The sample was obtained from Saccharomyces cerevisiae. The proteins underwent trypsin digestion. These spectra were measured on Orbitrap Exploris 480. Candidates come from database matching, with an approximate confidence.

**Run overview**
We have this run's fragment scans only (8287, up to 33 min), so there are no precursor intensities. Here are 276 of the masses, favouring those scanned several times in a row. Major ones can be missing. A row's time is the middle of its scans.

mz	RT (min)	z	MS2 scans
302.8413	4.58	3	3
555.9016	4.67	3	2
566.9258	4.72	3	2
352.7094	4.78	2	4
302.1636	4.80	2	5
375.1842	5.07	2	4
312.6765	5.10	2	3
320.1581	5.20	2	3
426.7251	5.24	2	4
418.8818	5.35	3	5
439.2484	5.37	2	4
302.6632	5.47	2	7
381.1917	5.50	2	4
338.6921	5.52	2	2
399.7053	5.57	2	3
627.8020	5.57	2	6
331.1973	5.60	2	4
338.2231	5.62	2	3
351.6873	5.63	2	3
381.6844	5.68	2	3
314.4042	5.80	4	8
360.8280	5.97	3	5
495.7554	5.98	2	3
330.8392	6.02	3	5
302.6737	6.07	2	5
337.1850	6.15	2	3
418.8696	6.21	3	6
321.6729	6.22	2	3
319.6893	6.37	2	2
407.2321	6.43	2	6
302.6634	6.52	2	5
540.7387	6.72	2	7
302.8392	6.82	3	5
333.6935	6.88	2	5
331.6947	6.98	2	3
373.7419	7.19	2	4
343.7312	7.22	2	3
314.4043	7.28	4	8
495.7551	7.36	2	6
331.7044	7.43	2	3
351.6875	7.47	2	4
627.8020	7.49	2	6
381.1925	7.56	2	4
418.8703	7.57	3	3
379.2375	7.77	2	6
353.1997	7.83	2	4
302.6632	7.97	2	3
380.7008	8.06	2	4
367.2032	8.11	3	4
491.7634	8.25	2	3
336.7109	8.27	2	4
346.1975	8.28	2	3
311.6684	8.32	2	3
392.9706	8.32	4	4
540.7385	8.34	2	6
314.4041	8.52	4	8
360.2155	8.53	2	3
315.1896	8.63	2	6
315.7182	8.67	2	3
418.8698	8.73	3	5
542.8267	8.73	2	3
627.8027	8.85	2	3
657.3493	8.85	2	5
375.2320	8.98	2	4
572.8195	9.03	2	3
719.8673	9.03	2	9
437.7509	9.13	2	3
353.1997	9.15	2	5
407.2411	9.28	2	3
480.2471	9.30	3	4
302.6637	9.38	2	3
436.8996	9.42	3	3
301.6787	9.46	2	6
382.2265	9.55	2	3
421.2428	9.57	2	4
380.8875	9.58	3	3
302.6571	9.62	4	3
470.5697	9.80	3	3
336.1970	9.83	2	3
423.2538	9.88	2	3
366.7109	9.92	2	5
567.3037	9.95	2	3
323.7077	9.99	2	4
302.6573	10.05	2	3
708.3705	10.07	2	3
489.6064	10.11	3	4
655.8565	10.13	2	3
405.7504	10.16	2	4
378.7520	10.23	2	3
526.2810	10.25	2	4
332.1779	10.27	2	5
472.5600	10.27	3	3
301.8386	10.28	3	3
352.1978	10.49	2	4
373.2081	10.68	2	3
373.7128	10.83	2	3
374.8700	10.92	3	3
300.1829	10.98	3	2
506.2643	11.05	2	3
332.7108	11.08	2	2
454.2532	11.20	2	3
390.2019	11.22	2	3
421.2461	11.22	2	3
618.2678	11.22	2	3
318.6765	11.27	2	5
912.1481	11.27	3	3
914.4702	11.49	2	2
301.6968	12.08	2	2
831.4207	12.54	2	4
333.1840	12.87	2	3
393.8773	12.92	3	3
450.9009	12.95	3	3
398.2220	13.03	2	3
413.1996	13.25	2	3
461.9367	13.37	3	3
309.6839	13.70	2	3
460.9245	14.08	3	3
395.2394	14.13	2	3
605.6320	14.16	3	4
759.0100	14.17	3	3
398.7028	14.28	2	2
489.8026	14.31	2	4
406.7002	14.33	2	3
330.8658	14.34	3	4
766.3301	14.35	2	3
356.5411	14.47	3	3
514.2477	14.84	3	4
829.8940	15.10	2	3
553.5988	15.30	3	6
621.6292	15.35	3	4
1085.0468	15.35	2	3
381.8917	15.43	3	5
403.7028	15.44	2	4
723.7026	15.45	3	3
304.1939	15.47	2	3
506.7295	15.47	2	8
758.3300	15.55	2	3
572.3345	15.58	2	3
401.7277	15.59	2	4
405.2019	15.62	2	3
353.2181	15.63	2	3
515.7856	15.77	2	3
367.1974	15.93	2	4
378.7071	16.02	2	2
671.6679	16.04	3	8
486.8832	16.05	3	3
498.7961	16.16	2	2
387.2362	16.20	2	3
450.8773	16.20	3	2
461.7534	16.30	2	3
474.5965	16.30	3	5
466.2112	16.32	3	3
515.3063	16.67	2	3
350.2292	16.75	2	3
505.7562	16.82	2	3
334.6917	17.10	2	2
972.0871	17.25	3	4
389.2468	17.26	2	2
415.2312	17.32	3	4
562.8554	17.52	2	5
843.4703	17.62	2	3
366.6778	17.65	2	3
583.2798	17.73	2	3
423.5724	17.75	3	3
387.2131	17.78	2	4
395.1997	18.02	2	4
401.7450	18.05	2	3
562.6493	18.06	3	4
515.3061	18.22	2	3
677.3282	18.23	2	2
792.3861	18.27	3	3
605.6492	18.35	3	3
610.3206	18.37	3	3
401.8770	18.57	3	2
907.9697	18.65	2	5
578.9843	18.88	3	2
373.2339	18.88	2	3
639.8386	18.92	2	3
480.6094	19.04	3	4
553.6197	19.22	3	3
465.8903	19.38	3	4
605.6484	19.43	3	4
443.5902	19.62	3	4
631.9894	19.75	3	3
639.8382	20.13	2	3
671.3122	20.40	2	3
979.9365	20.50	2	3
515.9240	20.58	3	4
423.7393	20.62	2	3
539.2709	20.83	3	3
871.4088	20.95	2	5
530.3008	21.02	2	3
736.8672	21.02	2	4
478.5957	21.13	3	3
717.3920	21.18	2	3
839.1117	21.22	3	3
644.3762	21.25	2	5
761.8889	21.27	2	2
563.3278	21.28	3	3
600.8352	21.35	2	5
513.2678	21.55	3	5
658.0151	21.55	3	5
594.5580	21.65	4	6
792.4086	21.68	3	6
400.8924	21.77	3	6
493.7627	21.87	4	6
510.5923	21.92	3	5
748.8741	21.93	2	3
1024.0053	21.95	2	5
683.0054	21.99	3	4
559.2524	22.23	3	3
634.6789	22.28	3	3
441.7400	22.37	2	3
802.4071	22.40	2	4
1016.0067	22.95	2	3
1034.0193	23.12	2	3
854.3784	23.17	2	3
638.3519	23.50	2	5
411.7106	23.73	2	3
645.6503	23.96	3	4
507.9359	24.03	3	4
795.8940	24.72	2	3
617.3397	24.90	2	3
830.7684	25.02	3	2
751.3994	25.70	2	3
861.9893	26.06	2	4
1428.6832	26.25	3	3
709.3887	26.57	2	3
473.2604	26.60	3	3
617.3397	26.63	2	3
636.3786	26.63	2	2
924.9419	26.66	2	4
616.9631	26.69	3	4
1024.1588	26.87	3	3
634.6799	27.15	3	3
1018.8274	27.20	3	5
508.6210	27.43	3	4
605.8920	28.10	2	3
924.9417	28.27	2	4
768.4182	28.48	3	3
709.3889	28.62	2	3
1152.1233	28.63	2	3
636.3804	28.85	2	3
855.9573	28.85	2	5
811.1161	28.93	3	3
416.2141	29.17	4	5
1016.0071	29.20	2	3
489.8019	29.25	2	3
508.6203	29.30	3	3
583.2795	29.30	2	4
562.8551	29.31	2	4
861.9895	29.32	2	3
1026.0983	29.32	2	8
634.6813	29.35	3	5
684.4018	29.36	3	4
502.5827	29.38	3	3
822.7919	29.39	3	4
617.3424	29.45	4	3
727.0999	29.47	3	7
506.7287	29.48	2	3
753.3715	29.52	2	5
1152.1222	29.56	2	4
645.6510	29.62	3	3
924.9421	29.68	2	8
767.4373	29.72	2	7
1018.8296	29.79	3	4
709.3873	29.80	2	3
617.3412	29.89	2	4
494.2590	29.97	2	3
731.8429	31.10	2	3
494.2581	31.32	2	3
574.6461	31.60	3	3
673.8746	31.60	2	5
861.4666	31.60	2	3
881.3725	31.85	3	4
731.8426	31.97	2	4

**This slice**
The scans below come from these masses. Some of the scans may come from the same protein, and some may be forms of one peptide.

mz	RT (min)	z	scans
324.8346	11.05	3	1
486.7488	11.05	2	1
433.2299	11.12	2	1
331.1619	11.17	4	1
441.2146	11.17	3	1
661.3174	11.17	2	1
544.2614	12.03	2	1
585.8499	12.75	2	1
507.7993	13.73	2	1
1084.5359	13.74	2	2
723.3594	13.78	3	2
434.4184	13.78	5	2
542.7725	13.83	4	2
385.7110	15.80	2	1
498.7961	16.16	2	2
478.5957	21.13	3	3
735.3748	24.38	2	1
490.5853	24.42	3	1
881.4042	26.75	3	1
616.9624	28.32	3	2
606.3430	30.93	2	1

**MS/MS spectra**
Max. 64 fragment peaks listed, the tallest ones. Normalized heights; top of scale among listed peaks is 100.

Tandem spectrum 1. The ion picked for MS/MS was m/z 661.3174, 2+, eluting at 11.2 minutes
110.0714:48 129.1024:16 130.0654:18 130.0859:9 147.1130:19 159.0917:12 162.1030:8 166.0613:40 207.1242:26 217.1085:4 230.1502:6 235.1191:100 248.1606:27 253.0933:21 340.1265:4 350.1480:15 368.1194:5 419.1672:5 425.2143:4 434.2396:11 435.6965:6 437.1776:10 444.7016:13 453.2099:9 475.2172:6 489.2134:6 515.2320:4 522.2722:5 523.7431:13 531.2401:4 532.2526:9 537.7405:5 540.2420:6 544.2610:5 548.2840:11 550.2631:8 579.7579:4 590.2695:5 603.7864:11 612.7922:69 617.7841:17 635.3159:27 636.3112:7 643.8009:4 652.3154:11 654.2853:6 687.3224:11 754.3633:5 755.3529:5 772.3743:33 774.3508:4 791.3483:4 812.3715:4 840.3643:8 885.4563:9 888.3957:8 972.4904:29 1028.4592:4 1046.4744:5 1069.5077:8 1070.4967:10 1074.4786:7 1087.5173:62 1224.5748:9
Assignment: PHDSIHSNWTK (99%)
From: DNA polymerase alpha-binding protein (CTF4, Q01454)
Peak assignments:
imm H 110.0714
y1-18 129.1024
y1-17 130.0859
y1 147.1130
imm W 159.0917
a2 207.1242
b2-18 217.1085
y2-18 230.1502
b2 235.1191
y2 248.1606
int HD 253.0933
int HDS 340.1265
b3 350.1480
b4-18 419.1672
int SIHS 425.2143
y3 434.2396
b8-18^2 435.6965
b4 437.1776
b8^2 444.7016
int HDSI 453.2099
int SNWT 489.2134
b5-18 532.2526
b9^2 537.7405
y9^2 544.2610
y4 548.2840
b5 550.2631
b10-17^2 579.7579
y10-18^2 603.7864
y10^2 612.7922
y5 635.3159
p-18^2 652.3154
b6 687.3224
y6-18 754.3633
y6-17 755.3529
y6 772.3743
b7 774.3508
y7 885.4563
b8 888.3957
y8 972.4904
a9 1046.4744
y9-18 1069.5077
y9-17 1070.4967
b9 1074.4786
y9 1087.5173
y10 1224.5748

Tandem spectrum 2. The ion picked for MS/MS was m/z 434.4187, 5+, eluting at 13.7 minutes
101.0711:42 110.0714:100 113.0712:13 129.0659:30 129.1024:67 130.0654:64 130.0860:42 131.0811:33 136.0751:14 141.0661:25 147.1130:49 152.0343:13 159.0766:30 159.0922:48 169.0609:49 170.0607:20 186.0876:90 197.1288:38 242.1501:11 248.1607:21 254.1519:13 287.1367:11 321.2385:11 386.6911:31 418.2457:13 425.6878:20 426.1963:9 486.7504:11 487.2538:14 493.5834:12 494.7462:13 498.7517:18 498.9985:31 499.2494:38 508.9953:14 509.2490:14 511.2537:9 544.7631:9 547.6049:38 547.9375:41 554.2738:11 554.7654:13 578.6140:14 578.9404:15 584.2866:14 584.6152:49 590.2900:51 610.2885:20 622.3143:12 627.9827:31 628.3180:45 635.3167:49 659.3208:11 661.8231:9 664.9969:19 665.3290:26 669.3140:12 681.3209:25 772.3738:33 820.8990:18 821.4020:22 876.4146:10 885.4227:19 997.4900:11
Relative to scan 1, this peptide measures about 846.44 Da heavier. Recurring here: that scan's y1, y2, y5 and y6.
Assignment: TGQIQYRPHDSIHSNWTK (99%)
From: DNA polymerase alpha-binding protein (CTF4, Q01454)
Peak assignments:
imm Q 101.0711
imm H 110.0714
y1-18 129.1024
y1-17 130.0860
a2 131.0811
imm Y 136.0751
b2-18 141.0661
y1 147.1130
b2 159.0766
imm W 159.0922
y2 248.1607
b3 287.1367
y6^2 386.6911
y8^2 486.7504
b5-17 511.2537
y13^3 547.6049
y13^3 isotope 547.9375
y14^3 590.2900
y15^3 627.9827
y15^3 isotope 628.3180
y5 635.3167
y6 772.3738
y13^2 820.8990
y13^2 isotope 821.4020
y14-17^2 876.4146

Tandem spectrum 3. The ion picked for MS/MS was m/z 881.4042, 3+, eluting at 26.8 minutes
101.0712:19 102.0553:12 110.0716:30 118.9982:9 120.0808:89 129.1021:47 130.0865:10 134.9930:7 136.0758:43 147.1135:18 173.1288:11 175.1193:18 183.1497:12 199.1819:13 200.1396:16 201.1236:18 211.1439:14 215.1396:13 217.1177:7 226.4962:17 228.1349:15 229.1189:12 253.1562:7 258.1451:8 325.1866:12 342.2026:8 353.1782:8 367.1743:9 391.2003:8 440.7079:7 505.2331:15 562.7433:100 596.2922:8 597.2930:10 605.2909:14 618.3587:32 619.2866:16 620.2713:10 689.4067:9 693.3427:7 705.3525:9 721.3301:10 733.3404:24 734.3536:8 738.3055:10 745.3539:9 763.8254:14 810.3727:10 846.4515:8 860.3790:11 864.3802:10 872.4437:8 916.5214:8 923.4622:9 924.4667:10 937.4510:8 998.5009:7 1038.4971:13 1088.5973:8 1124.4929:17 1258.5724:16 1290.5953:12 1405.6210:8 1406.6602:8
Assignment: FREYHFEDLFGYDLC[+57.0215]FLNEK (99%)
From: DNA polymerase alpha-binding protein (CTF4, Q01454)
Peak assignments:
imm E 102.0553
imm H 110.0716
imm F 120.0808
y1-18 129.1021
y1-17 130.0865
imm Y 136.0758
y1 147.1135
int LN-28 200.1396
int DL-28 201.1236
int LN 228.1349
int DL 229.1189
y2-18 258.1451
b5^2 367.1743
b6^2 440.7079
b7^2 505.2331
b8^2 562.7433
b4 596.2922
b9^2 619.2866
b11^2 721.3301
b5 733.3404
y6 810.3727
b13^2 860.3790
y7 923.4622
y8 1038.4971
b8 1124.4929
y10 1258.5724
y11 1405.6210

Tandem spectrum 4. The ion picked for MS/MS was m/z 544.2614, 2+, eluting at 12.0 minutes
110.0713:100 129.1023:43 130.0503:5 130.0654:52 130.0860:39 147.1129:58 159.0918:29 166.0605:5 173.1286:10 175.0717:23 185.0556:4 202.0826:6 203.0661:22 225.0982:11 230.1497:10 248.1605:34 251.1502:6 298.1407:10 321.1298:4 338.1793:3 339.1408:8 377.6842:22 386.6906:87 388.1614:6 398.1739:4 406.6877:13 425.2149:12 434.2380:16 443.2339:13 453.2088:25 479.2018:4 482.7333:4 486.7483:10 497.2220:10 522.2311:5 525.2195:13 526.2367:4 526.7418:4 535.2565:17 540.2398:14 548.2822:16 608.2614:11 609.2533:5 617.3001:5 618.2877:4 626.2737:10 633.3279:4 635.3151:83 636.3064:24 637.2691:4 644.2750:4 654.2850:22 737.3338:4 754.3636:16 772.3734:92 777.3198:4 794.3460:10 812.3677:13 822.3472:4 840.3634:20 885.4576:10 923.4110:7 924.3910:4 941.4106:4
Compared with scan 1, the neutral mass is about 234.11 Da lighter. Recurring here: that scan's y1, y2, y3, y4, y5, y6 and y7. Moved by the same mass: scan 1's b4 to 203.0661 (b2 here), b6 to 453.2088 (b4 here), b7 to 540.2398 (b5 here), b8 to 654.2850 (b6 here), b9 to 840.3634 (b7 here).
Assignment: DSIHSNWTK (99%)
From: DNA polymerase alpha-binding protein (CTF4, Q01454)
Peak assignments:
imm H 110.0713
y1-18 129.1023
y1-17 130.0860
y1 147.1129
imm W 159.0918
a2 175.0717
b2-18 185.0556
int SN 202.0826
b2 203.0661
int HS 225.0982
y2-18 230.1497
y2 248.1605
int IH 251.1502
b3-18 298.1407
int HSN-18 321.1298
int SIH 338.1793
int HSN 339.1408
y6-18^2 377.6842
y6^2 386.6906
int SNW 388.1614
a4 425.2149
y3 434.2380
y7^2 443.2339
b4 453.2088
y8^2 486.7483
b5-18 522.2311
int HSNW 525.2195
p-18^2 535.2565
b5 540.2398
y4 548.2822
y5-18 617.3001
y5-17 618.2877
y5 635.3151
b6 654.2850
y6-18 754.3636
y6 772.3734
a7 812.3677
b7-18 822.3472
b7 840.3634
y7 885.4576
b8-17 924.3910
b8 941.4106

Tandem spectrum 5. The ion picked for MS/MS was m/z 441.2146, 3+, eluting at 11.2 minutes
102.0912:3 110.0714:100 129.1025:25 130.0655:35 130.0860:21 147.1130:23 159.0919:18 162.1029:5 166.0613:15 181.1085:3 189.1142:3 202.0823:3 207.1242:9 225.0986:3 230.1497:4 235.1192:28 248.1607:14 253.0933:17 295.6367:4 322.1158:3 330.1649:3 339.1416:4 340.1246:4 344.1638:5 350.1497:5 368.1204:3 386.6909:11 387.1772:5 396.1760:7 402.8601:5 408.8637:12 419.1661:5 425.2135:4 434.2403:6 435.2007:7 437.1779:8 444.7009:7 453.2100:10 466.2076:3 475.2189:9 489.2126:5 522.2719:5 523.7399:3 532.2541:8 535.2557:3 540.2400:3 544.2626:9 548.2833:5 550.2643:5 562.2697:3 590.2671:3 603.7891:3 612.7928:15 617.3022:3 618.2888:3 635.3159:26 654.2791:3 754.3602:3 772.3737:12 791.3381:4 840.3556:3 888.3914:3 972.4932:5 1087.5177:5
Same neutral mass as scan 1, at another charge and at about the same time. Shared peaks include scan 1's y3, y4, y5, y6, y8, y9, y9^2 and y10^2.
Assignment: PHDSIHSNWTK (99%)
From: DNA polymerase alpha-binding protein (CTF4, Q01454)
Peak assignments:
imm H 110.0714
y1-18 129.1025
y1-17 130.0860
y1 147.1130
imm W 159.0919
int SN 202.0823
a2 207.1242
int HS 225.0986
y2-18 230.1497
b2 235.1192
y2 248.1607
int HD 253.0933
int HDS-18 322.1158
int HSN 339.1416
int HDS 340.1246
b6^2 344.1638
b3 350.1497
y6^2 386.6909
y10^3 408.8637
b4-18 419.1661
int SIHS 425.2135
y3 434.2403
b4 437.1779
b8^2 444.7009
int HDSI 453.2100
int SNWT 489.2126
b5-18 532.2541
y9-18^2 535.2557
y9^2 544.2626
y4 548.2833
b5 550.2643
y10-18^2 603.7891
y10^2 612.7928
y5-18 617.3022
y5-17 618.2888
y5 635.3159
y6-18 754.3602
y6 772.3737
b8 888.3914
y8 972.4932
y9 1087.5177

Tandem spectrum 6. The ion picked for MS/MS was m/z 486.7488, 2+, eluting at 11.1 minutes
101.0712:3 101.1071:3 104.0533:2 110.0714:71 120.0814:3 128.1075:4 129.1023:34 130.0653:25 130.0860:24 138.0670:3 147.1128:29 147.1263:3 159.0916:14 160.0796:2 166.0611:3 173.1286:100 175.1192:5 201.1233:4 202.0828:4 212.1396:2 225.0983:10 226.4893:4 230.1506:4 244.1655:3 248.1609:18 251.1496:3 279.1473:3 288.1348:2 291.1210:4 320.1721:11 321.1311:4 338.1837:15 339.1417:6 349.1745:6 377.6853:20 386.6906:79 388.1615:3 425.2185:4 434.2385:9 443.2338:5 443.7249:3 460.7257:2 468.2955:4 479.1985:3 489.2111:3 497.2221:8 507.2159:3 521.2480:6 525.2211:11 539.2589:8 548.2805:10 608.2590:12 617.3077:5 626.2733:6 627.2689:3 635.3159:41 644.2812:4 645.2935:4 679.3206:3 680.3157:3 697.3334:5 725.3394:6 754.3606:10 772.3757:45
Against scan 4, this peptide measures about 115.03 Da lighter. Shared peaks include that scan's y1, y2, y3, y4, y5, y6, y6^2 and y7^2. Shifted by that mass: that scan's b4 to 338.1837 (b3 here), b5 to 425.2185 (b4 here), b6 to 539.2589 (b5 here), b7 to 725.3394 (b6 here).
Assignment: SIHSNWTK (99%)
From: DNA polymerase alpha-binding protein (CTF4, Q01454)
Peak assignments:
imm K 101.1071
imm H 110.0714
y1-18 129.1023
y1-17 130.0860
y1 147.1128
imm W 159.0916
a2 173.1286
b2 201.1233
int SN 202.0828
int HS 225.0983
y2-18 230.1506
y2 248.1609
int IH 251.1496
int WT 288.1348
b3-18 320.1721
int HSN-18 321.1311
b3 338.1837
int HSN 339.1417
y6-18^2 377.6853
y6^2 386.6906
int SNW 388.1615
b4 425.2185
y3 434.2385
y7^2 443.2338
int SNWT 489.2111
b5-18 521.2480
int HSNW 525.2211
b5 539.2589
y4 548.2805
y5-18 617.3077
y5 635.3159
b6 725.3394
y6-18 754.3606
y6 772.3757

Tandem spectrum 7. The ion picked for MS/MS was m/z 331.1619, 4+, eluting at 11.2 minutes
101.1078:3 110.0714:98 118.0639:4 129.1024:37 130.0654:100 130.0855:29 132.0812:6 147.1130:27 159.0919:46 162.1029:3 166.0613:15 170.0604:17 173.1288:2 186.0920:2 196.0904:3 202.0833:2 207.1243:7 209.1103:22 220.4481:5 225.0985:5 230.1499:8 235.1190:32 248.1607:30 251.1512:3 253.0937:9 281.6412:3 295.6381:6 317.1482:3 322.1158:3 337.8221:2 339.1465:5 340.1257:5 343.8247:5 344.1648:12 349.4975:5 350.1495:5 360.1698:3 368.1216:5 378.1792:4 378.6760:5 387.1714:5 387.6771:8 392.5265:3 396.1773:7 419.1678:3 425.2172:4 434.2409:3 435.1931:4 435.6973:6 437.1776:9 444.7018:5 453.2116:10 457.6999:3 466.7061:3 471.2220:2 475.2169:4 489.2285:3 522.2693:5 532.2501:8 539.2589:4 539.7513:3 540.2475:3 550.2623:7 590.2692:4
The same neutral mass as scan 1, at another charge and at about the same time. Shared peaks include that scan's b2, b3, b4, b5, b8^2, y1, y2 and y3.
Assignment: PHDSIHSNWTK (99%)
From: DNA polymerase alpha-binding protein (CTF4, Q01454)
Peak assignments:
imm K 101.1078
imm H 110.0714
b2^2 118.0639
y1-18 129.1024
y1-17 130.0855
y1 147.1130
imm W 159.0919
int SN 202.0833
a2 207.1243
y3-17^2 209.1103
int HS 225.0985
y2-18 230.1499
b2 235.1190
y2 248.1607
int IH 251.1512
int HD 253.0937
int HDS-18 322.1158
int HDS 340.1257
b6^2 344.1648
b3 350.1495
y6-17^2 378.1792
b7-18^2 378.6760
b7^2 387.6771
b4-18 419.1678
int SIHS 425.2172
y3 434.2409
b8-18^2 435.6973
b4 437.1776
b8^2 444.7018
int HDSI 453.2116
a5 522.2693
b5-18 532.2501
b5 550.2623

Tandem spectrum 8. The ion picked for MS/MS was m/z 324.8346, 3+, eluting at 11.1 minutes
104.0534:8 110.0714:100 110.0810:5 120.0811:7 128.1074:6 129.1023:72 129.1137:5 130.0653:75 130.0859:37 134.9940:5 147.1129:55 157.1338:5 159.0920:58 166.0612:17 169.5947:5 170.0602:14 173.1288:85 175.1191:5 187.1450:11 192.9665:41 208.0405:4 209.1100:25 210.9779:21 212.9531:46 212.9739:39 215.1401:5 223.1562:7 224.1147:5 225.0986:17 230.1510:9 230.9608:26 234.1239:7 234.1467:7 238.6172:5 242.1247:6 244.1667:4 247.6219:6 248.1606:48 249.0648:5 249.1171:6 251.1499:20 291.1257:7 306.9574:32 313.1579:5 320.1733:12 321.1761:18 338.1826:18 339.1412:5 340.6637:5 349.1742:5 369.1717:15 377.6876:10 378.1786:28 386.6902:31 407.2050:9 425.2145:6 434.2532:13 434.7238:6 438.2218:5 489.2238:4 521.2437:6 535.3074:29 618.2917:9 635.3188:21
Same neutral mass as scan 6, at another charge and at about the same time. Recurring here: that scan's b3, b4, y1, y2, y5 and y6^2.
Assignment: SIHSNWTK (98%)
From: DNA polymerase alpha-binding protein (CTF4, Q01454)
Peak assignments:
imm H 110.0714
y1-18 129.1023
y1-17 130.0859
y1 147.1129
imm W 159.0920
b3^2 169.5947
a2 173.1288
y3-17^2 209.1100
int IH-28 223.1562
int HS 225.0986
y2-18 230.1510
y2 248.1606
int IH 251.1499
b3-18 320.1733
b3 338.1826
int HSN 339.1412
y6-18^2 377.6876
y6-17^2 378.1786
y6^2 386.6902
b4-18 407.2050
b4 425.2145
y7-17^2 434.7238
b5-18 521.2437
y5-17 618.2917
y5 635.3188

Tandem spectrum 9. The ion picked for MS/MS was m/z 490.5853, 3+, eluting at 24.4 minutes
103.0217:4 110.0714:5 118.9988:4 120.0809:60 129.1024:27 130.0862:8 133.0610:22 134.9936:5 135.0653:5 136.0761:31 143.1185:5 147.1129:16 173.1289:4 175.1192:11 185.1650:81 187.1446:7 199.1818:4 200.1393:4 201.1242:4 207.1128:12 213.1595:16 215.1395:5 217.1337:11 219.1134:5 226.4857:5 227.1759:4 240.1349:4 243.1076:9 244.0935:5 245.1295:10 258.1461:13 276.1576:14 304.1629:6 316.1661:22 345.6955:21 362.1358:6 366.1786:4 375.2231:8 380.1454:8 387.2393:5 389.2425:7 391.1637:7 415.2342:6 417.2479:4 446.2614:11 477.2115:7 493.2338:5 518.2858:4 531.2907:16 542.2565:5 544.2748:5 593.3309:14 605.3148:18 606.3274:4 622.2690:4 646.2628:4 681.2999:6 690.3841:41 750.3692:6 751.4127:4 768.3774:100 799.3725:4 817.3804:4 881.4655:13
Assignment: SFNQFGVPFAVEK (99%)
From: DNA polymerase alpha-binding protein (CTF4, Q01454)
Peak assignments:
imm F 120.0809
y1-18 129.1024
y1-17 130.0862
y1 147.1129
a2 207.1128
y2-18 258.1461
y2 276.1576
int PFA 316.1661
y6^2 345.6955
y3 375.2231
int VPFA 415.2342
y4 446.2614
b4 477.2115
int PFAVE 544.2748
y5 593.3309
b6 681.2999
y6 690.3841
Looks chimeric with: VIYSELEK (2+), giving b2 213.1595, y3 389.2425, y4 518.2858, y5 605.3148, y6 768.3774, y7 881.4655

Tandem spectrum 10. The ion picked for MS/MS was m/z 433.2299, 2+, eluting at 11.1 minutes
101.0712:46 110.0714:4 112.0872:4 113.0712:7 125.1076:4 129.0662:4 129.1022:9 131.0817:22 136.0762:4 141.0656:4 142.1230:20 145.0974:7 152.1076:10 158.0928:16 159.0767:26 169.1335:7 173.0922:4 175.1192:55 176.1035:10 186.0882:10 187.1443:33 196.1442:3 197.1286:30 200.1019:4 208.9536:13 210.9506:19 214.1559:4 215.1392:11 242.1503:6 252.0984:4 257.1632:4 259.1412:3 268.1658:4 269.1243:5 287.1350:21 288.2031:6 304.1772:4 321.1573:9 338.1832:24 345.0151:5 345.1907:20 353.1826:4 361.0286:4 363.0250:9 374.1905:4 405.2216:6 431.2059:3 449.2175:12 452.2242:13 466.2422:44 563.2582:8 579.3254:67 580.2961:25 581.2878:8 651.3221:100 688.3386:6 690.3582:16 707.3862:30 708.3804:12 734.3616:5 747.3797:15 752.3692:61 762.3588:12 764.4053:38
Assignment: TGQIQYR (99%)
From: DNA polymerase alpha-binding protein (CTF4, Q01454)
Peak assignments:
imm Q 101.0712
imm R-17 112.0872
a2 131.0817
imm Y 136.0762
b2-18 141.0656
y1-17 158.0928
b2 159.0767
y1 175.1192
int GQ 186.0882
int QI-28 214.1559
int QI 242.1503
a3 259.1412
b3-18 269.1243
b3 287.1350
y2-17 321.1573
y2 338.1832
y6-17^2 374.1905
y3-17 449.2175
y3 466.2422
y4 579.3254
y5-17 690.3582
y5 707.3862
y6-17 747.3797
y6 764.4053

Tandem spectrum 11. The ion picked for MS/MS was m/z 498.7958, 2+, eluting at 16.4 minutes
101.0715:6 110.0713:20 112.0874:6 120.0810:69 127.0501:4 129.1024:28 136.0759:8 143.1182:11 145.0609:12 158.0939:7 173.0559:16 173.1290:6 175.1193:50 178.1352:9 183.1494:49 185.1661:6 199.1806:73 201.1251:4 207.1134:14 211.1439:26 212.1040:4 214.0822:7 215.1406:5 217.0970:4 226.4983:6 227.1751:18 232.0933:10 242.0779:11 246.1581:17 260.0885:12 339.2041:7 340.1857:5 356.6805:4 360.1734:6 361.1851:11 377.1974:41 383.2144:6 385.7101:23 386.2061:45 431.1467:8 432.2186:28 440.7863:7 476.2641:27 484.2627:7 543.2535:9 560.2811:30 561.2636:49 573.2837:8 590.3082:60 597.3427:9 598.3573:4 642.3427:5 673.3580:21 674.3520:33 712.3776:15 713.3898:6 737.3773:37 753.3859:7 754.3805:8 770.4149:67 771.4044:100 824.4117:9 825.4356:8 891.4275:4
Assignment: IIPLQAGER (99%)
From: DNA polymerase alpha-binding protein (CTF4, Q01454)
Peak assignments:
imm Q 101.0715
imm R-17 112.0874
y1-17 158.0939
y1 175.1193
a2 199.1806
b2 227.1751
int PLQ 339.2041
y3 361.1851
y7-17^2 377.1974
y7^2 385.7101
y4 432.2186
y5-17 543.2535
y5 560.2811
y6 673.3580
y7-17 753.3859
y7 770.4149
Looks chimeric with: DGSFNVMAR (2+), giving b2 173.0559, y2 246.1581, b3 260.0885, y4 476.2641, y5 590.3082, y6 737.3773, y7 824.4117

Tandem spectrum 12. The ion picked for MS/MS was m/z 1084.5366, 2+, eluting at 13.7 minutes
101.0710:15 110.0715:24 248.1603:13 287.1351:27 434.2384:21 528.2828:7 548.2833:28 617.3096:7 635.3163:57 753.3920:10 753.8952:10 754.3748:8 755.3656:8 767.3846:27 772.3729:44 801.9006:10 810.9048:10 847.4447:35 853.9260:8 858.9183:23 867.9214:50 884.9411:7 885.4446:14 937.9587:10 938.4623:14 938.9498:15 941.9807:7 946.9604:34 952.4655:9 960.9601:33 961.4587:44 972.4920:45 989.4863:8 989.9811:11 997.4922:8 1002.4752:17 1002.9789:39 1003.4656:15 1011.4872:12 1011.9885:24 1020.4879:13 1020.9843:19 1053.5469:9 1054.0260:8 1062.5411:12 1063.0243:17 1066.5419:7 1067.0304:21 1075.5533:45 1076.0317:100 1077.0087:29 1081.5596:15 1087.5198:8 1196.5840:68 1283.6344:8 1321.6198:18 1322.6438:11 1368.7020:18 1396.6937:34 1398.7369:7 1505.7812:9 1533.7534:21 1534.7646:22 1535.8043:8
Same neutral mass as scan 2, at another charge and at about the same time. The peaks in common include scan 2's b3, y2, y5 and y6.
Assignment: TGQIQYRPHDSIHSNWTK (99%)
From: DNA polymerase alpha-binding protein (CTF4, Q01454)
Peak assignments:
imm Q 101.0710
imm H 110.0715
y2 248.1603
b3 287.1351
y3 434.2384
b5 528.2828
y4 548.2833
y5-18 617.3096
y5 635.3163
y6-18 754.3748
b13^2 767.3846
y6 772.3729
b14-18^2 801.9006
b14^2 810.9048
b7 847.4447
b15-18^2 858.9183
b15^2 867.9214
y14^2 884.9411
y7 885.4446
b16^2 960.9601
b16^2 isotope 961.4587
y8 972.4920
b17-18^2 1002.4752
b17-17^2 1002.9789
b17^2 1011.4872
b17^2 isotope 1011.9885
p-17^2 1076.0317
b9 1081.5596
y9 1087.5198
b10 1196.5840
b11 1283.6344
y11 1321.6198
a12 1368.7020
b12 1396.6937
b13 1533.7534
b13 isotope 1534.7646

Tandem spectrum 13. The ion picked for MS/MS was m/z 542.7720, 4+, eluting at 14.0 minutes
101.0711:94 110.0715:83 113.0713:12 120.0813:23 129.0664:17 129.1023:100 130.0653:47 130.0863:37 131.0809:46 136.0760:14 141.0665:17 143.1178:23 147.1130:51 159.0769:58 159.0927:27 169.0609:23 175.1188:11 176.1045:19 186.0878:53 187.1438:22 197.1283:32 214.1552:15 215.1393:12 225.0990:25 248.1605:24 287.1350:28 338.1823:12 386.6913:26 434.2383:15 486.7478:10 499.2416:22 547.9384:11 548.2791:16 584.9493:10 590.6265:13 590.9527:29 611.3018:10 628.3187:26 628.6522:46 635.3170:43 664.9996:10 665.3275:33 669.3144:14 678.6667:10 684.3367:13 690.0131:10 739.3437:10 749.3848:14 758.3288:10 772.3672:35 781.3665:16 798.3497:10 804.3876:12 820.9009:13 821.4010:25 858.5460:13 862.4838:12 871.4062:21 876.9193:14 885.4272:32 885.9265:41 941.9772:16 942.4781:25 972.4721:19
Same neutral mass as scan 12, at another charge and at about the same time. The peaks in common include scan 12's b3, y2, y3, y4, y5 and y6.
Assignment: TGQIQYRPHDSIHSNWTK (99%)
From: DNA polymerase alpha-binding protein (CTF4, Q01454)
Peak assignments:
imm Q 101.0711
imm H 110.0715
y1-18 129.1023
y1-17 130.0863
a2 131.0809
imm Y 136.0760
b2-18 141.0665
y1 147.1130
b2 159.0769
imm W 159.0927
y2 248.1605
b3 287.1350
int SIH 338.1823
y6^2 386.6913
y3 434.2383
y8^2 486.7478
y4 548.2791
y5 635.3170
y6 772.3672
y13^2 820.9009

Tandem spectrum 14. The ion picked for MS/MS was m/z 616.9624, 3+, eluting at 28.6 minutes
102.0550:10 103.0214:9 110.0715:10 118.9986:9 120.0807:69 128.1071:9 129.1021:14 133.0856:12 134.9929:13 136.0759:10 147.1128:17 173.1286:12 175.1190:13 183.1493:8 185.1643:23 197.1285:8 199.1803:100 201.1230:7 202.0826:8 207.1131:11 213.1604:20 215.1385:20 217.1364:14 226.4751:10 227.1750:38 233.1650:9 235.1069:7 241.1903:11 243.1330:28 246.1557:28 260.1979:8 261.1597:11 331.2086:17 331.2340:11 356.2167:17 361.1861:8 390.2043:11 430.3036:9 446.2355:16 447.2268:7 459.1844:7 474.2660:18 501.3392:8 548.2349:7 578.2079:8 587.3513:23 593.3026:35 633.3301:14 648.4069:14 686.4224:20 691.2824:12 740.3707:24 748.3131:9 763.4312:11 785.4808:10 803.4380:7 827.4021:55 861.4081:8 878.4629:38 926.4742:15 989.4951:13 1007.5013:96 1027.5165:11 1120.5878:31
Assignment: NSEQYSITVSFFDVGR (99%)
From: DNA polymerase alpha-binding protein (CTF4, Q01454)
Peak assignments:
imm E 102.0550
imm F 120.0807
imm Y 136.0759
y1 175.1190
b2 202.0826
y3 331.2086
y4 446.2355
b4 459.1844
y5 593.3026
y6 740.3707
y7 827.4021
y8 926.4742
y9 1027.5165
Looks chimeric with: ILEDDFAVALK (2+), giving y1 147.1128, b2 227.1750, y2 260.1979, y3 331.2340, b3 356.2167, y4 430.3036, y5 501.3392, y6 648.4069, y7 763.4312, y8 878.4629, y9 1007.5013, y10 1120.5878

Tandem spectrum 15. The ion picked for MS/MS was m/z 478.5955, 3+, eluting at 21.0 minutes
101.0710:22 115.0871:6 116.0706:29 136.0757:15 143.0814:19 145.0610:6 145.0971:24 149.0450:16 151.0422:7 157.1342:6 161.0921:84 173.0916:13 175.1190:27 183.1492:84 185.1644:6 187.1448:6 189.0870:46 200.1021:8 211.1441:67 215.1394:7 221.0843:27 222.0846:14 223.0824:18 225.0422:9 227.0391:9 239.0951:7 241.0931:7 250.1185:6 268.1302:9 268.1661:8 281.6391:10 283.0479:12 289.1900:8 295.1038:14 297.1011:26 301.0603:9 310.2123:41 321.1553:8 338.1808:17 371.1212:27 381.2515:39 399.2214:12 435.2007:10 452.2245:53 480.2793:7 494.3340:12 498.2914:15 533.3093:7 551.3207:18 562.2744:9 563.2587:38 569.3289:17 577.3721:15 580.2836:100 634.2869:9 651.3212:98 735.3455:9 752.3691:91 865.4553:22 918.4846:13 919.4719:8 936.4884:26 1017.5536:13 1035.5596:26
Assignment: TSPIVALTAQNYR (99%)
From: DNA polymerase alpha-binding protein (CTF4, Q01454)
Peak assignments:
imm Q 101.0710
imm Y 136.0757
int TA-28 145.0971
a2 161.0921
int TA 173.0916
y1 175.1190
int PI-28 183.1492
int LT-28 187.1448
b2 189.0870
int AQ 200.1021
int PI 211.1441
int LT 215.1394
b3-18 268.1302
int PIV 310.2123
y2-17 321.1553
y2 338.1808
int PIVA 381.2515
b4 399.2214
y3-17 435.2007
y3 452.2245
b5-18 480.2793
int PIVAL 494.3340
b5 498.2914
b6-18 551.3207
y4-18 562.2744
y4-17 563.2587
b6 569.3289
y4 580.2836
y5 651.3212
y6-17 735.3455
y6 752.3691
y7 865.4553
y8-18 918.4846
y8 936.4884
y9-18 1017.5536
y9 1035.5596

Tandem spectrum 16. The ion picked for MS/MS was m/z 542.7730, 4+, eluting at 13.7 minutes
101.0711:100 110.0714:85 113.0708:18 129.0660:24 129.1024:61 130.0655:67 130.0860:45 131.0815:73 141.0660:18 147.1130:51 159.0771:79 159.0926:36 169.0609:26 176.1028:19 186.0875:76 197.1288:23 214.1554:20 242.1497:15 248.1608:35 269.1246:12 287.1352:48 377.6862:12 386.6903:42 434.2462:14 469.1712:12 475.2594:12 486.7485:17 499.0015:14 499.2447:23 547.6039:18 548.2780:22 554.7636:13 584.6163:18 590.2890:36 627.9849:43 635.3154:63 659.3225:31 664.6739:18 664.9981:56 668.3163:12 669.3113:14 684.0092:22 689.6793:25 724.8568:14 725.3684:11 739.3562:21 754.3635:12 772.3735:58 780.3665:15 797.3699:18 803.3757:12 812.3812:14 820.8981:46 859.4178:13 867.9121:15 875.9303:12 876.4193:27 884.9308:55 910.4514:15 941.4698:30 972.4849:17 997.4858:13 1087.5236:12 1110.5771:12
The same precursor as scan 13 and at about the same time. Recurring here: scan 13's y2, y3, y4, y5, y6, y6^2, y8^2 and y13^2.
Assignment: TGQIQYRPHDSIHSNWTK (99%)
From: DNA polymerase alpha-binding protein (CTF4, Q01454)
Peak assignments:
imm Q 101.0711
imm H 110.0714
y1-18 129.1024
y1-17 130.0860
a2 131.0815
b2-18 141.0660
y1 147.1130
b2 159.0771
imm W 159.0926
int GQ 186.0875
int QI-28 214.1554
int QI 242.1497
y2 248.1608
b3-18 269.1246
b3 287.1352
y6-18^2 377.6862
y6^2 386.6903
y3 434.2462
y8^2 486.7485
y13^3 547.6039
y4 548.2780
y14^3 590.2890
y15^3 627.9849
y5 635.3154
y17^3 689.6793
y6-18 754.3635
y6 772.3735
y13-17^2 812.3812
y13^2 820.8981
b15^2 867.9121
y14-18^2 875.9303
y14-17^2 876.4193
y14^2 884.9308
y15^2 941.4698
y8 972.4849
y9 1087.5236

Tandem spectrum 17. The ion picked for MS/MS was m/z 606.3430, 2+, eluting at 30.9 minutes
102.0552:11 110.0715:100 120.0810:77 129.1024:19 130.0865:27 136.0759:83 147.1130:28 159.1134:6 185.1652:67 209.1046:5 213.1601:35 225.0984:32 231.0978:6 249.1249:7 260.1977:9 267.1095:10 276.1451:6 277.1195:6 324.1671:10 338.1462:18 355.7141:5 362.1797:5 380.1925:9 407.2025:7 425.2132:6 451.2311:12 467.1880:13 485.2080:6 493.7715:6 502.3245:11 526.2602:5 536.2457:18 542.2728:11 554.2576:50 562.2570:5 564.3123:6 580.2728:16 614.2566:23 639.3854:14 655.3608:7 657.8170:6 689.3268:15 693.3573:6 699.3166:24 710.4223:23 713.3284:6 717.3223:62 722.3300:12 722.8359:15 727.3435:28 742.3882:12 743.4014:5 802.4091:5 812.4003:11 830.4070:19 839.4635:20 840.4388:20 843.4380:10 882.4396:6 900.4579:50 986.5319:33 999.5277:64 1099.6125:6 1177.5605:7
Assignment: VIVGTSLGYFR (99%)
From: DNA polymerase alpha-binding protein (CTF4, Q01454)
Peak assignments:
imm F 120.0810
imm Y 136.0759
a2 185.1652
b2 213.1601
y4 542.2728
y5 655.3608
y6 742.3882
y7 843.4380
y8-18 882.4396
y8 900.4579
y9 999.5277
Looks chimeric with: HSVTEYIFEAHEIIK (3+), giving y1 147.1130, b2 225.0984, y2 260.1977, b3 324.1671, b4 425.2132, y4 502.3245, b5 554.2576, y5 639.3854, y6 710.4223, b6 717.3223, b7 830.4070, y7 839.4635, y8 986.5319, y9 1099.6125, b10 1177.5605

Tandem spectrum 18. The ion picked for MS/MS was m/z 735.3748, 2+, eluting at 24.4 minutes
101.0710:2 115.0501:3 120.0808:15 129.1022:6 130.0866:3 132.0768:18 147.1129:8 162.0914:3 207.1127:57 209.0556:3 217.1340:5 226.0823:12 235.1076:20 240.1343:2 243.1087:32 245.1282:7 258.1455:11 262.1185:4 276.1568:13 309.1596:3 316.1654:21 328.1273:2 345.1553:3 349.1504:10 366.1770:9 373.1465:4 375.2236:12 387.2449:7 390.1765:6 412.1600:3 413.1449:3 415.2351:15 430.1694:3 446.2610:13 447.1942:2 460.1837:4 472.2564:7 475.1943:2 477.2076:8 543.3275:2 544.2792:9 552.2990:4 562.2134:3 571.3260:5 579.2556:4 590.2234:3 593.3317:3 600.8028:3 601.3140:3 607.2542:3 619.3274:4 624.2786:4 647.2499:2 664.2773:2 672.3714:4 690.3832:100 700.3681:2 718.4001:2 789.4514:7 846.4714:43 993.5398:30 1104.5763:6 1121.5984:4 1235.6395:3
The same neutral mass as scan 9, in a different charge state and at about the same time. Shared peaks include that scan's b4, y1, y2, y3, y4, y5 and y6.
Assignment: SFNQFGVPFAVEK (99%)
From: DNA polymerase alpha-binding protein (CTF4, Q01454)
Peak assignments:
imm Q 101.0710
imm F 120.0808
y1-18 129.1022
y1-17 130.0866
y1 147.1129
a2 207.1127
int PF-28 217.1340
b2 235.1076
int NQ 243.1087
int PF 245.1282
y2-18 258.1455
int FN 262.1185
y2 276.1568
int PFA 316.1654
b3 349.1504
y3 375.2236
int FNQ 390.1765
int VPFA 415.2351
y4 446.2610
b4-17 460.1837
b4 477.2076
int PFAVE 544.2792
y10-18^2 552.2990
y5 593.3317
b5-17 607.2542
b5 624.2786
b6-17 664.2773
y6-18 672.3714
y6 690.3832
y7 789.4514
y8 846.4714
y9 993.5398
y10-17 1104.5763
y10 1121.5984
y11 1235.6395

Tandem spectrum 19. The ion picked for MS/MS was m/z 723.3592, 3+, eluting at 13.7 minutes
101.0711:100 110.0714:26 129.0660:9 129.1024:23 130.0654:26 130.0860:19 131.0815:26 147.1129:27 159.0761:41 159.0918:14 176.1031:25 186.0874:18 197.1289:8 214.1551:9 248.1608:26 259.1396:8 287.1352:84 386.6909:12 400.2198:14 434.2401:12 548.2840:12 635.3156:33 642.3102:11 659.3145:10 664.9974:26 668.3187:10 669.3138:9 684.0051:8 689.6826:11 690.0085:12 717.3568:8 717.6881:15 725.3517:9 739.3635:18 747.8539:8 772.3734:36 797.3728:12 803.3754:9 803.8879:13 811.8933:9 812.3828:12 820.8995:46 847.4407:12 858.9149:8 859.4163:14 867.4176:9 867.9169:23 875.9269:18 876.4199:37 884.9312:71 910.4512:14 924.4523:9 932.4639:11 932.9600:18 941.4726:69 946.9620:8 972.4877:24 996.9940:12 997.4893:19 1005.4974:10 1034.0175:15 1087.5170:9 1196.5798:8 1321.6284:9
The same neutral mass as scan 2, at another charge and at about the same time. Recurring here: that scan's b2, b3, y1, y2, y5, y6, y6^2 and y13^2.
Assignment: TGQIQYRPHDSIHSNWTK (99%)
From: DNA polymerase alpha-binding protein (CTF4, Q01454)
Peak assignments:
imm Q 101.0711
imm H 110.0714
y1-18 129.1024
y1-17 130.0860
a2 131.0815
y1 147.1129
b2 159.0761
imm W 159.0918
int GQ 186.0874
y2 248.1608
a3 259.1396
b3 287.1352
y6^2 386.6909
b4 400.2198
y3 434.2401
y4 548.2840
y5 635.3156
b11^2 642.3102
p-18^3 717.3568
p-17^3 717.6881
y12^2 739.3635
y6 772.3734
y13-18^2 811.8933
y13-17^2 812.3828
y13^2 820.8995
b7 847.4407
b15-18^2 858.9149
b15-18^2 isotope 859.4163
b15^2 867.9169
y14-18^2 875.9269
y14-17^2 876.4199
y14^2 884.9312
y15-18^2 932.4639
y15-17^2 932.9600
y15^2 941.4726
y8 972.4877
y16-17^2 996.9940
y16-17^2 isotope 997.4893
y16^2 1005.4974
y17^2 1034.0175
y9 1087.5170
b10 1196.5798
y11 1321.6284

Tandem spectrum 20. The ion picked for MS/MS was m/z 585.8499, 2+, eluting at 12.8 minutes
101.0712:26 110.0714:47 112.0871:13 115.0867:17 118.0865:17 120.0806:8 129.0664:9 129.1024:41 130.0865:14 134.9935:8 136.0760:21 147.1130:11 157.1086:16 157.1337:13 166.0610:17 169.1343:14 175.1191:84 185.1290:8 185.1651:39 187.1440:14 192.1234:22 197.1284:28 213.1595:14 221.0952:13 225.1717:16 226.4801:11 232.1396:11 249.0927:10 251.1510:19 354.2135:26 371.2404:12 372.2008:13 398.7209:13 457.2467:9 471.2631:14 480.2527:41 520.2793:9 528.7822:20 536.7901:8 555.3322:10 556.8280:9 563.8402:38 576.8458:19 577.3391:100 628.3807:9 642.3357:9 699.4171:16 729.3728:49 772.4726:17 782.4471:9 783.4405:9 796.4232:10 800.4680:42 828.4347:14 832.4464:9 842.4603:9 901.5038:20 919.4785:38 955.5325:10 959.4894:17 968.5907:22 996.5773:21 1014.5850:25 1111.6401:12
Assignment: RITSVAATPVR (99%)
From: DNA polymerase alpha-binding protein (CTF4, Q01454)
Peak assignments:
imm R-17 112.0871
y1-18 157.1086
y1 175.1191
b3-17 354.2135
b3 371.2404
p-18^2 576.8458
p-17^2 577.3391
b6 628.3807
b7 699.4171
a8 772.4726
b8-18 782.4471
b8-17 783.4405
b8 800.4680
y9 901.5038
a10 968.5907
b10 996.5773
y10 1014.5850

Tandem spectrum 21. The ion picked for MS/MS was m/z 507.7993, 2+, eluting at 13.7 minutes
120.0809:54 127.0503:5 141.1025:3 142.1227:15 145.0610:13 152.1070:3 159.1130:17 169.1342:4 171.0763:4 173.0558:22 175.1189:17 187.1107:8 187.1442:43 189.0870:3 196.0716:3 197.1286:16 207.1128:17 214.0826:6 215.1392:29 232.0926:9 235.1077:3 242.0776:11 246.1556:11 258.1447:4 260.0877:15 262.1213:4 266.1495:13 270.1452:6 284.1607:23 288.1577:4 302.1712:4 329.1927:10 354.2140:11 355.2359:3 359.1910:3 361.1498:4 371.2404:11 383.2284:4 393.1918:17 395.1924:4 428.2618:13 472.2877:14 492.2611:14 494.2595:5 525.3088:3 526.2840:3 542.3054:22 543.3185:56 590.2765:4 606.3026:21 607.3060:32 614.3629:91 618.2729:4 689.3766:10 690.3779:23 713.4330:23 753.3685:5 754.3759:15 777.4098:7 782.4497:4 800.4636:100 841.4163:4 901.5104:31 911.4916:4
Relative to scan 20, the neutral mass is about 156.10 Da lighter. The peaks in common include that scan's y1 and y9. Moved by the same mass: that scan's b3 to 215.1392 (b2 here), b7 to 543.3185 (b6 here).
Assignment: ITSVAATPVR (99%)
From: DNA polymerase alpha-binding protein (CTF4, Q01454)
Peak assignments:
int TS-18 171.0763
y1 175.1189
a2 187.1442
int TS 189.0870
b2-18 197.1286
b2 215.1392
int SVA 258.1447
int ATP 270.1452
b3-18 284.1607
int TSV 288.1577
b3 302.1712
y3-17 354.2140
int TSVA 359.1910
y3 371.2404
b4-18 383.2284
y4 472.2877
b6-18 525.3088
b6 543.3185
y6 614.3629
y7 713.4330
y8-18 782.4497
y8 800.4636
y9 901.5104
Looks chimeric with: DGSFNVM[+15.9949]AR (2+), giving b2 173.0558, y2 246.1556, b3 260.0877, y3 393.1918, y4 492.2611, y5 606.3026, y6 753.3685

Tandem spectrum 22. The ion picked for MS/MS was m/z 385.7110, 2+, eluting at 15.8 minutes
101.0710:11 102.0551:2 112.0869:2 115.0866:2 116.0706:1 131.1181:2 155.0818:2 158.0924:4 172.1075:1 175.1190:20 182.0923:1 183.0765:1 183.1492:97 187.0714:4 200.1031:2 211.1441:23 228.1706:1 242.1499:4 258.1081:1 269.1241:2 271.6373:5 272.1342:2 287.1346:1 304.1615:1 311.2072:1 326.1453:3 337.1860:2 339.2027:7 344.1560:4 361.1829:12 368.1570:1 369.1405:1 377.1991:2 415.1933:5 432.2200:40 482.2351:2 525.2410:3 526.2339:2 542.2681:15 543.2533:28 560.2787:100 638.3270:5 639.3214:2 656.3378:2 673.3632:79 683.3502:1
Against scan 11, this peptide measures about 226.17 Da lighter. Shared peaks include scan 11's y1, y3, y4, y5 and y6.
Assignment: PLQAGER (99%)
From: DNA polymerase alpha-binding protein (CTF4, Q01454)
Peak assignments:
imm Q 101.0710
imm E 102.0551
imm R-17 112.0869
y1-17 158.0924
int QA-28 172.1075
y1 175.1190
a2 183.1492
int GE 187.0714
int QA 200.1031
b2 211.1441
int LQ 242.1499
int AGE 258.1081
y5-18^2 271.6373
y2-17 287.1346
y2 304.1615
a3 311.2072
y6^2 337.1860
b3 339.2027
y3-17 344.1560
y3 361.1829
p-17^2 377.1991
y4-17 415.1933
y4 432.2200
y5-18 542.2681
y5-17 543.2533
y5 560.2787
y6-17 656.3378
y6 673.3632

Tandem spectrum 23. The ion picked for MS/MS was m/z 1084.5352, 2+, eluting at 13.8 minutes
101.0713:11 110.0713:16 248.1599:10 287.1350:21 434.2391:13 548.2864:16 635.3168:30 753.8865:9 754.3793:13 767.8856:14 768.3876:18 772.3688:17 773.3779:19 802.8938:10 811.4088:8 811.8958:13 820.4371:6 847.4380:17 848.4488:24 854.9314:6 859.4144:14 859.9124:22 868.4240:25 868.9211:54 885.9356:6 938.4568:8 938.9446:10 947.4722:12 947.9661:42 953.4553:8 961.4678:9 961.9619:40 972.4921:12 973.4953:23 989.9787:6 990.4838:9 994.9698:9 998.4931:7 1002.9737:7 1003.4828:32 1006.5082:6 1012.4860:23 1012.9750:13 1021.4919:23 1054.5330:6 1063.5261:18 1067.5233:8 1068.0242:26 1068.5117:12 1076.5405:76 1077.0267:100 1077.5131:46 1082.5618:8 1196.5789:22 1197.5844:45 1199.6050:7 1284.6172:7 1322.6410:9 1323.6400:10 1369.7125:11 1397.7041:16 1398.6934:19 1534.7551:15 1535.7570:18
Same neutral mass as scan 19, at another charge and at about the same time. Shared peaks include that scan's b7, b10, y2, y3, y4, y5, y6 and y8.
Assignment: TGQIQYRPHDSIHSNWTK (90%)
From: DNA polymerase alpha-binding protein (CTF4, Q01454)
Peak assignments:
imm Q 101.0713
imm H 110.0713
y2 248.1599
b3 287.1350
y3 434.2391
y4 548.2864
y5 635.3168
y6 772.3688
y13-18^2 811.8958
b7 847.4380
b15-17^2 859.4144
b15-17^2 isotope 859.9124
y7-17 868.4240
y8 972.4921
b17-17^2 1002.9737
b9-18 1063.5261
b10 1196.5789

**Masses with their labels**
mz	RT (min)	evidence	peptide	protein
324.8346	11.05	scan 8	SIHSNWTK	CTF4
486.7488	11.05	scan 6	SIHSNWTK	CTF4
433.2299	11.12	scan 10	TGQIQYR	CTF4
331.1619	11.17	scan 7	PHDSIHSNWTK	CTF4
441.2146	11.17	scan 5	PHDSIHSNWTK	CTF4
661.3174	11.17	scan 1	PHDSIHSNWTK	CTF4
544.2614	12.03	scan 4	DSIHSNWTK	CTF4
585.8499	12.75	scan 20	RITSVAATPVR	CTF4
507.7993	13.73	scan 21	ITSVAATPVR	CTF4
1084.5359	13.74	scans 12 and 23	TGQIQYRPHDSIHSNWTK	CTF4
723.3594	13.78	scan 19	TGQIQYRPHDSIHSNWTK	CTF4
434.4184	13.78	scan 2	TGQIQYRPHDSIHSNWTK	CTF4
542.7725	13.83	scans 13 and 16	TGQIQYRPHDSIHSNWTK	CTF4
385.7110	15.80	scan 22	PLQAGER	CTF4
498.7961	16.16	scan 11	IIPLQAGER	CTF4
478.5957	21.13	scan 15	TSPIVALTAQNYR	CTF4
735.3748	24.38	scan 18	SFNQFGVPFAVEK	CTF4
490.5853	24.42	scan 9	SFNQFGVPFAVEK	CTF4
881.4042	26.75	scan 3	FREYHFEDLFGYDLC[+57.0215]FLNEK	CTF4
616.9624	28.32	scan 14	NSEQYSITVSFFDVGR	CTF4
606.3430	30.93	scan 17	VIVGTSLGYFR	CTF4

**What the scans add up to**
- Scans 1, 2, 3, 4, 5, 6, 7, 8, 9, 10, 11, 12, 13, 14, 15, 16, 17, 18, 19, 20, 21, 22 and 23: 14 peptides of DNA polymerase alpha-binding protein (CTF4, Q01454). These scans cover residues 507-542 and 551-624 of its 927 residues.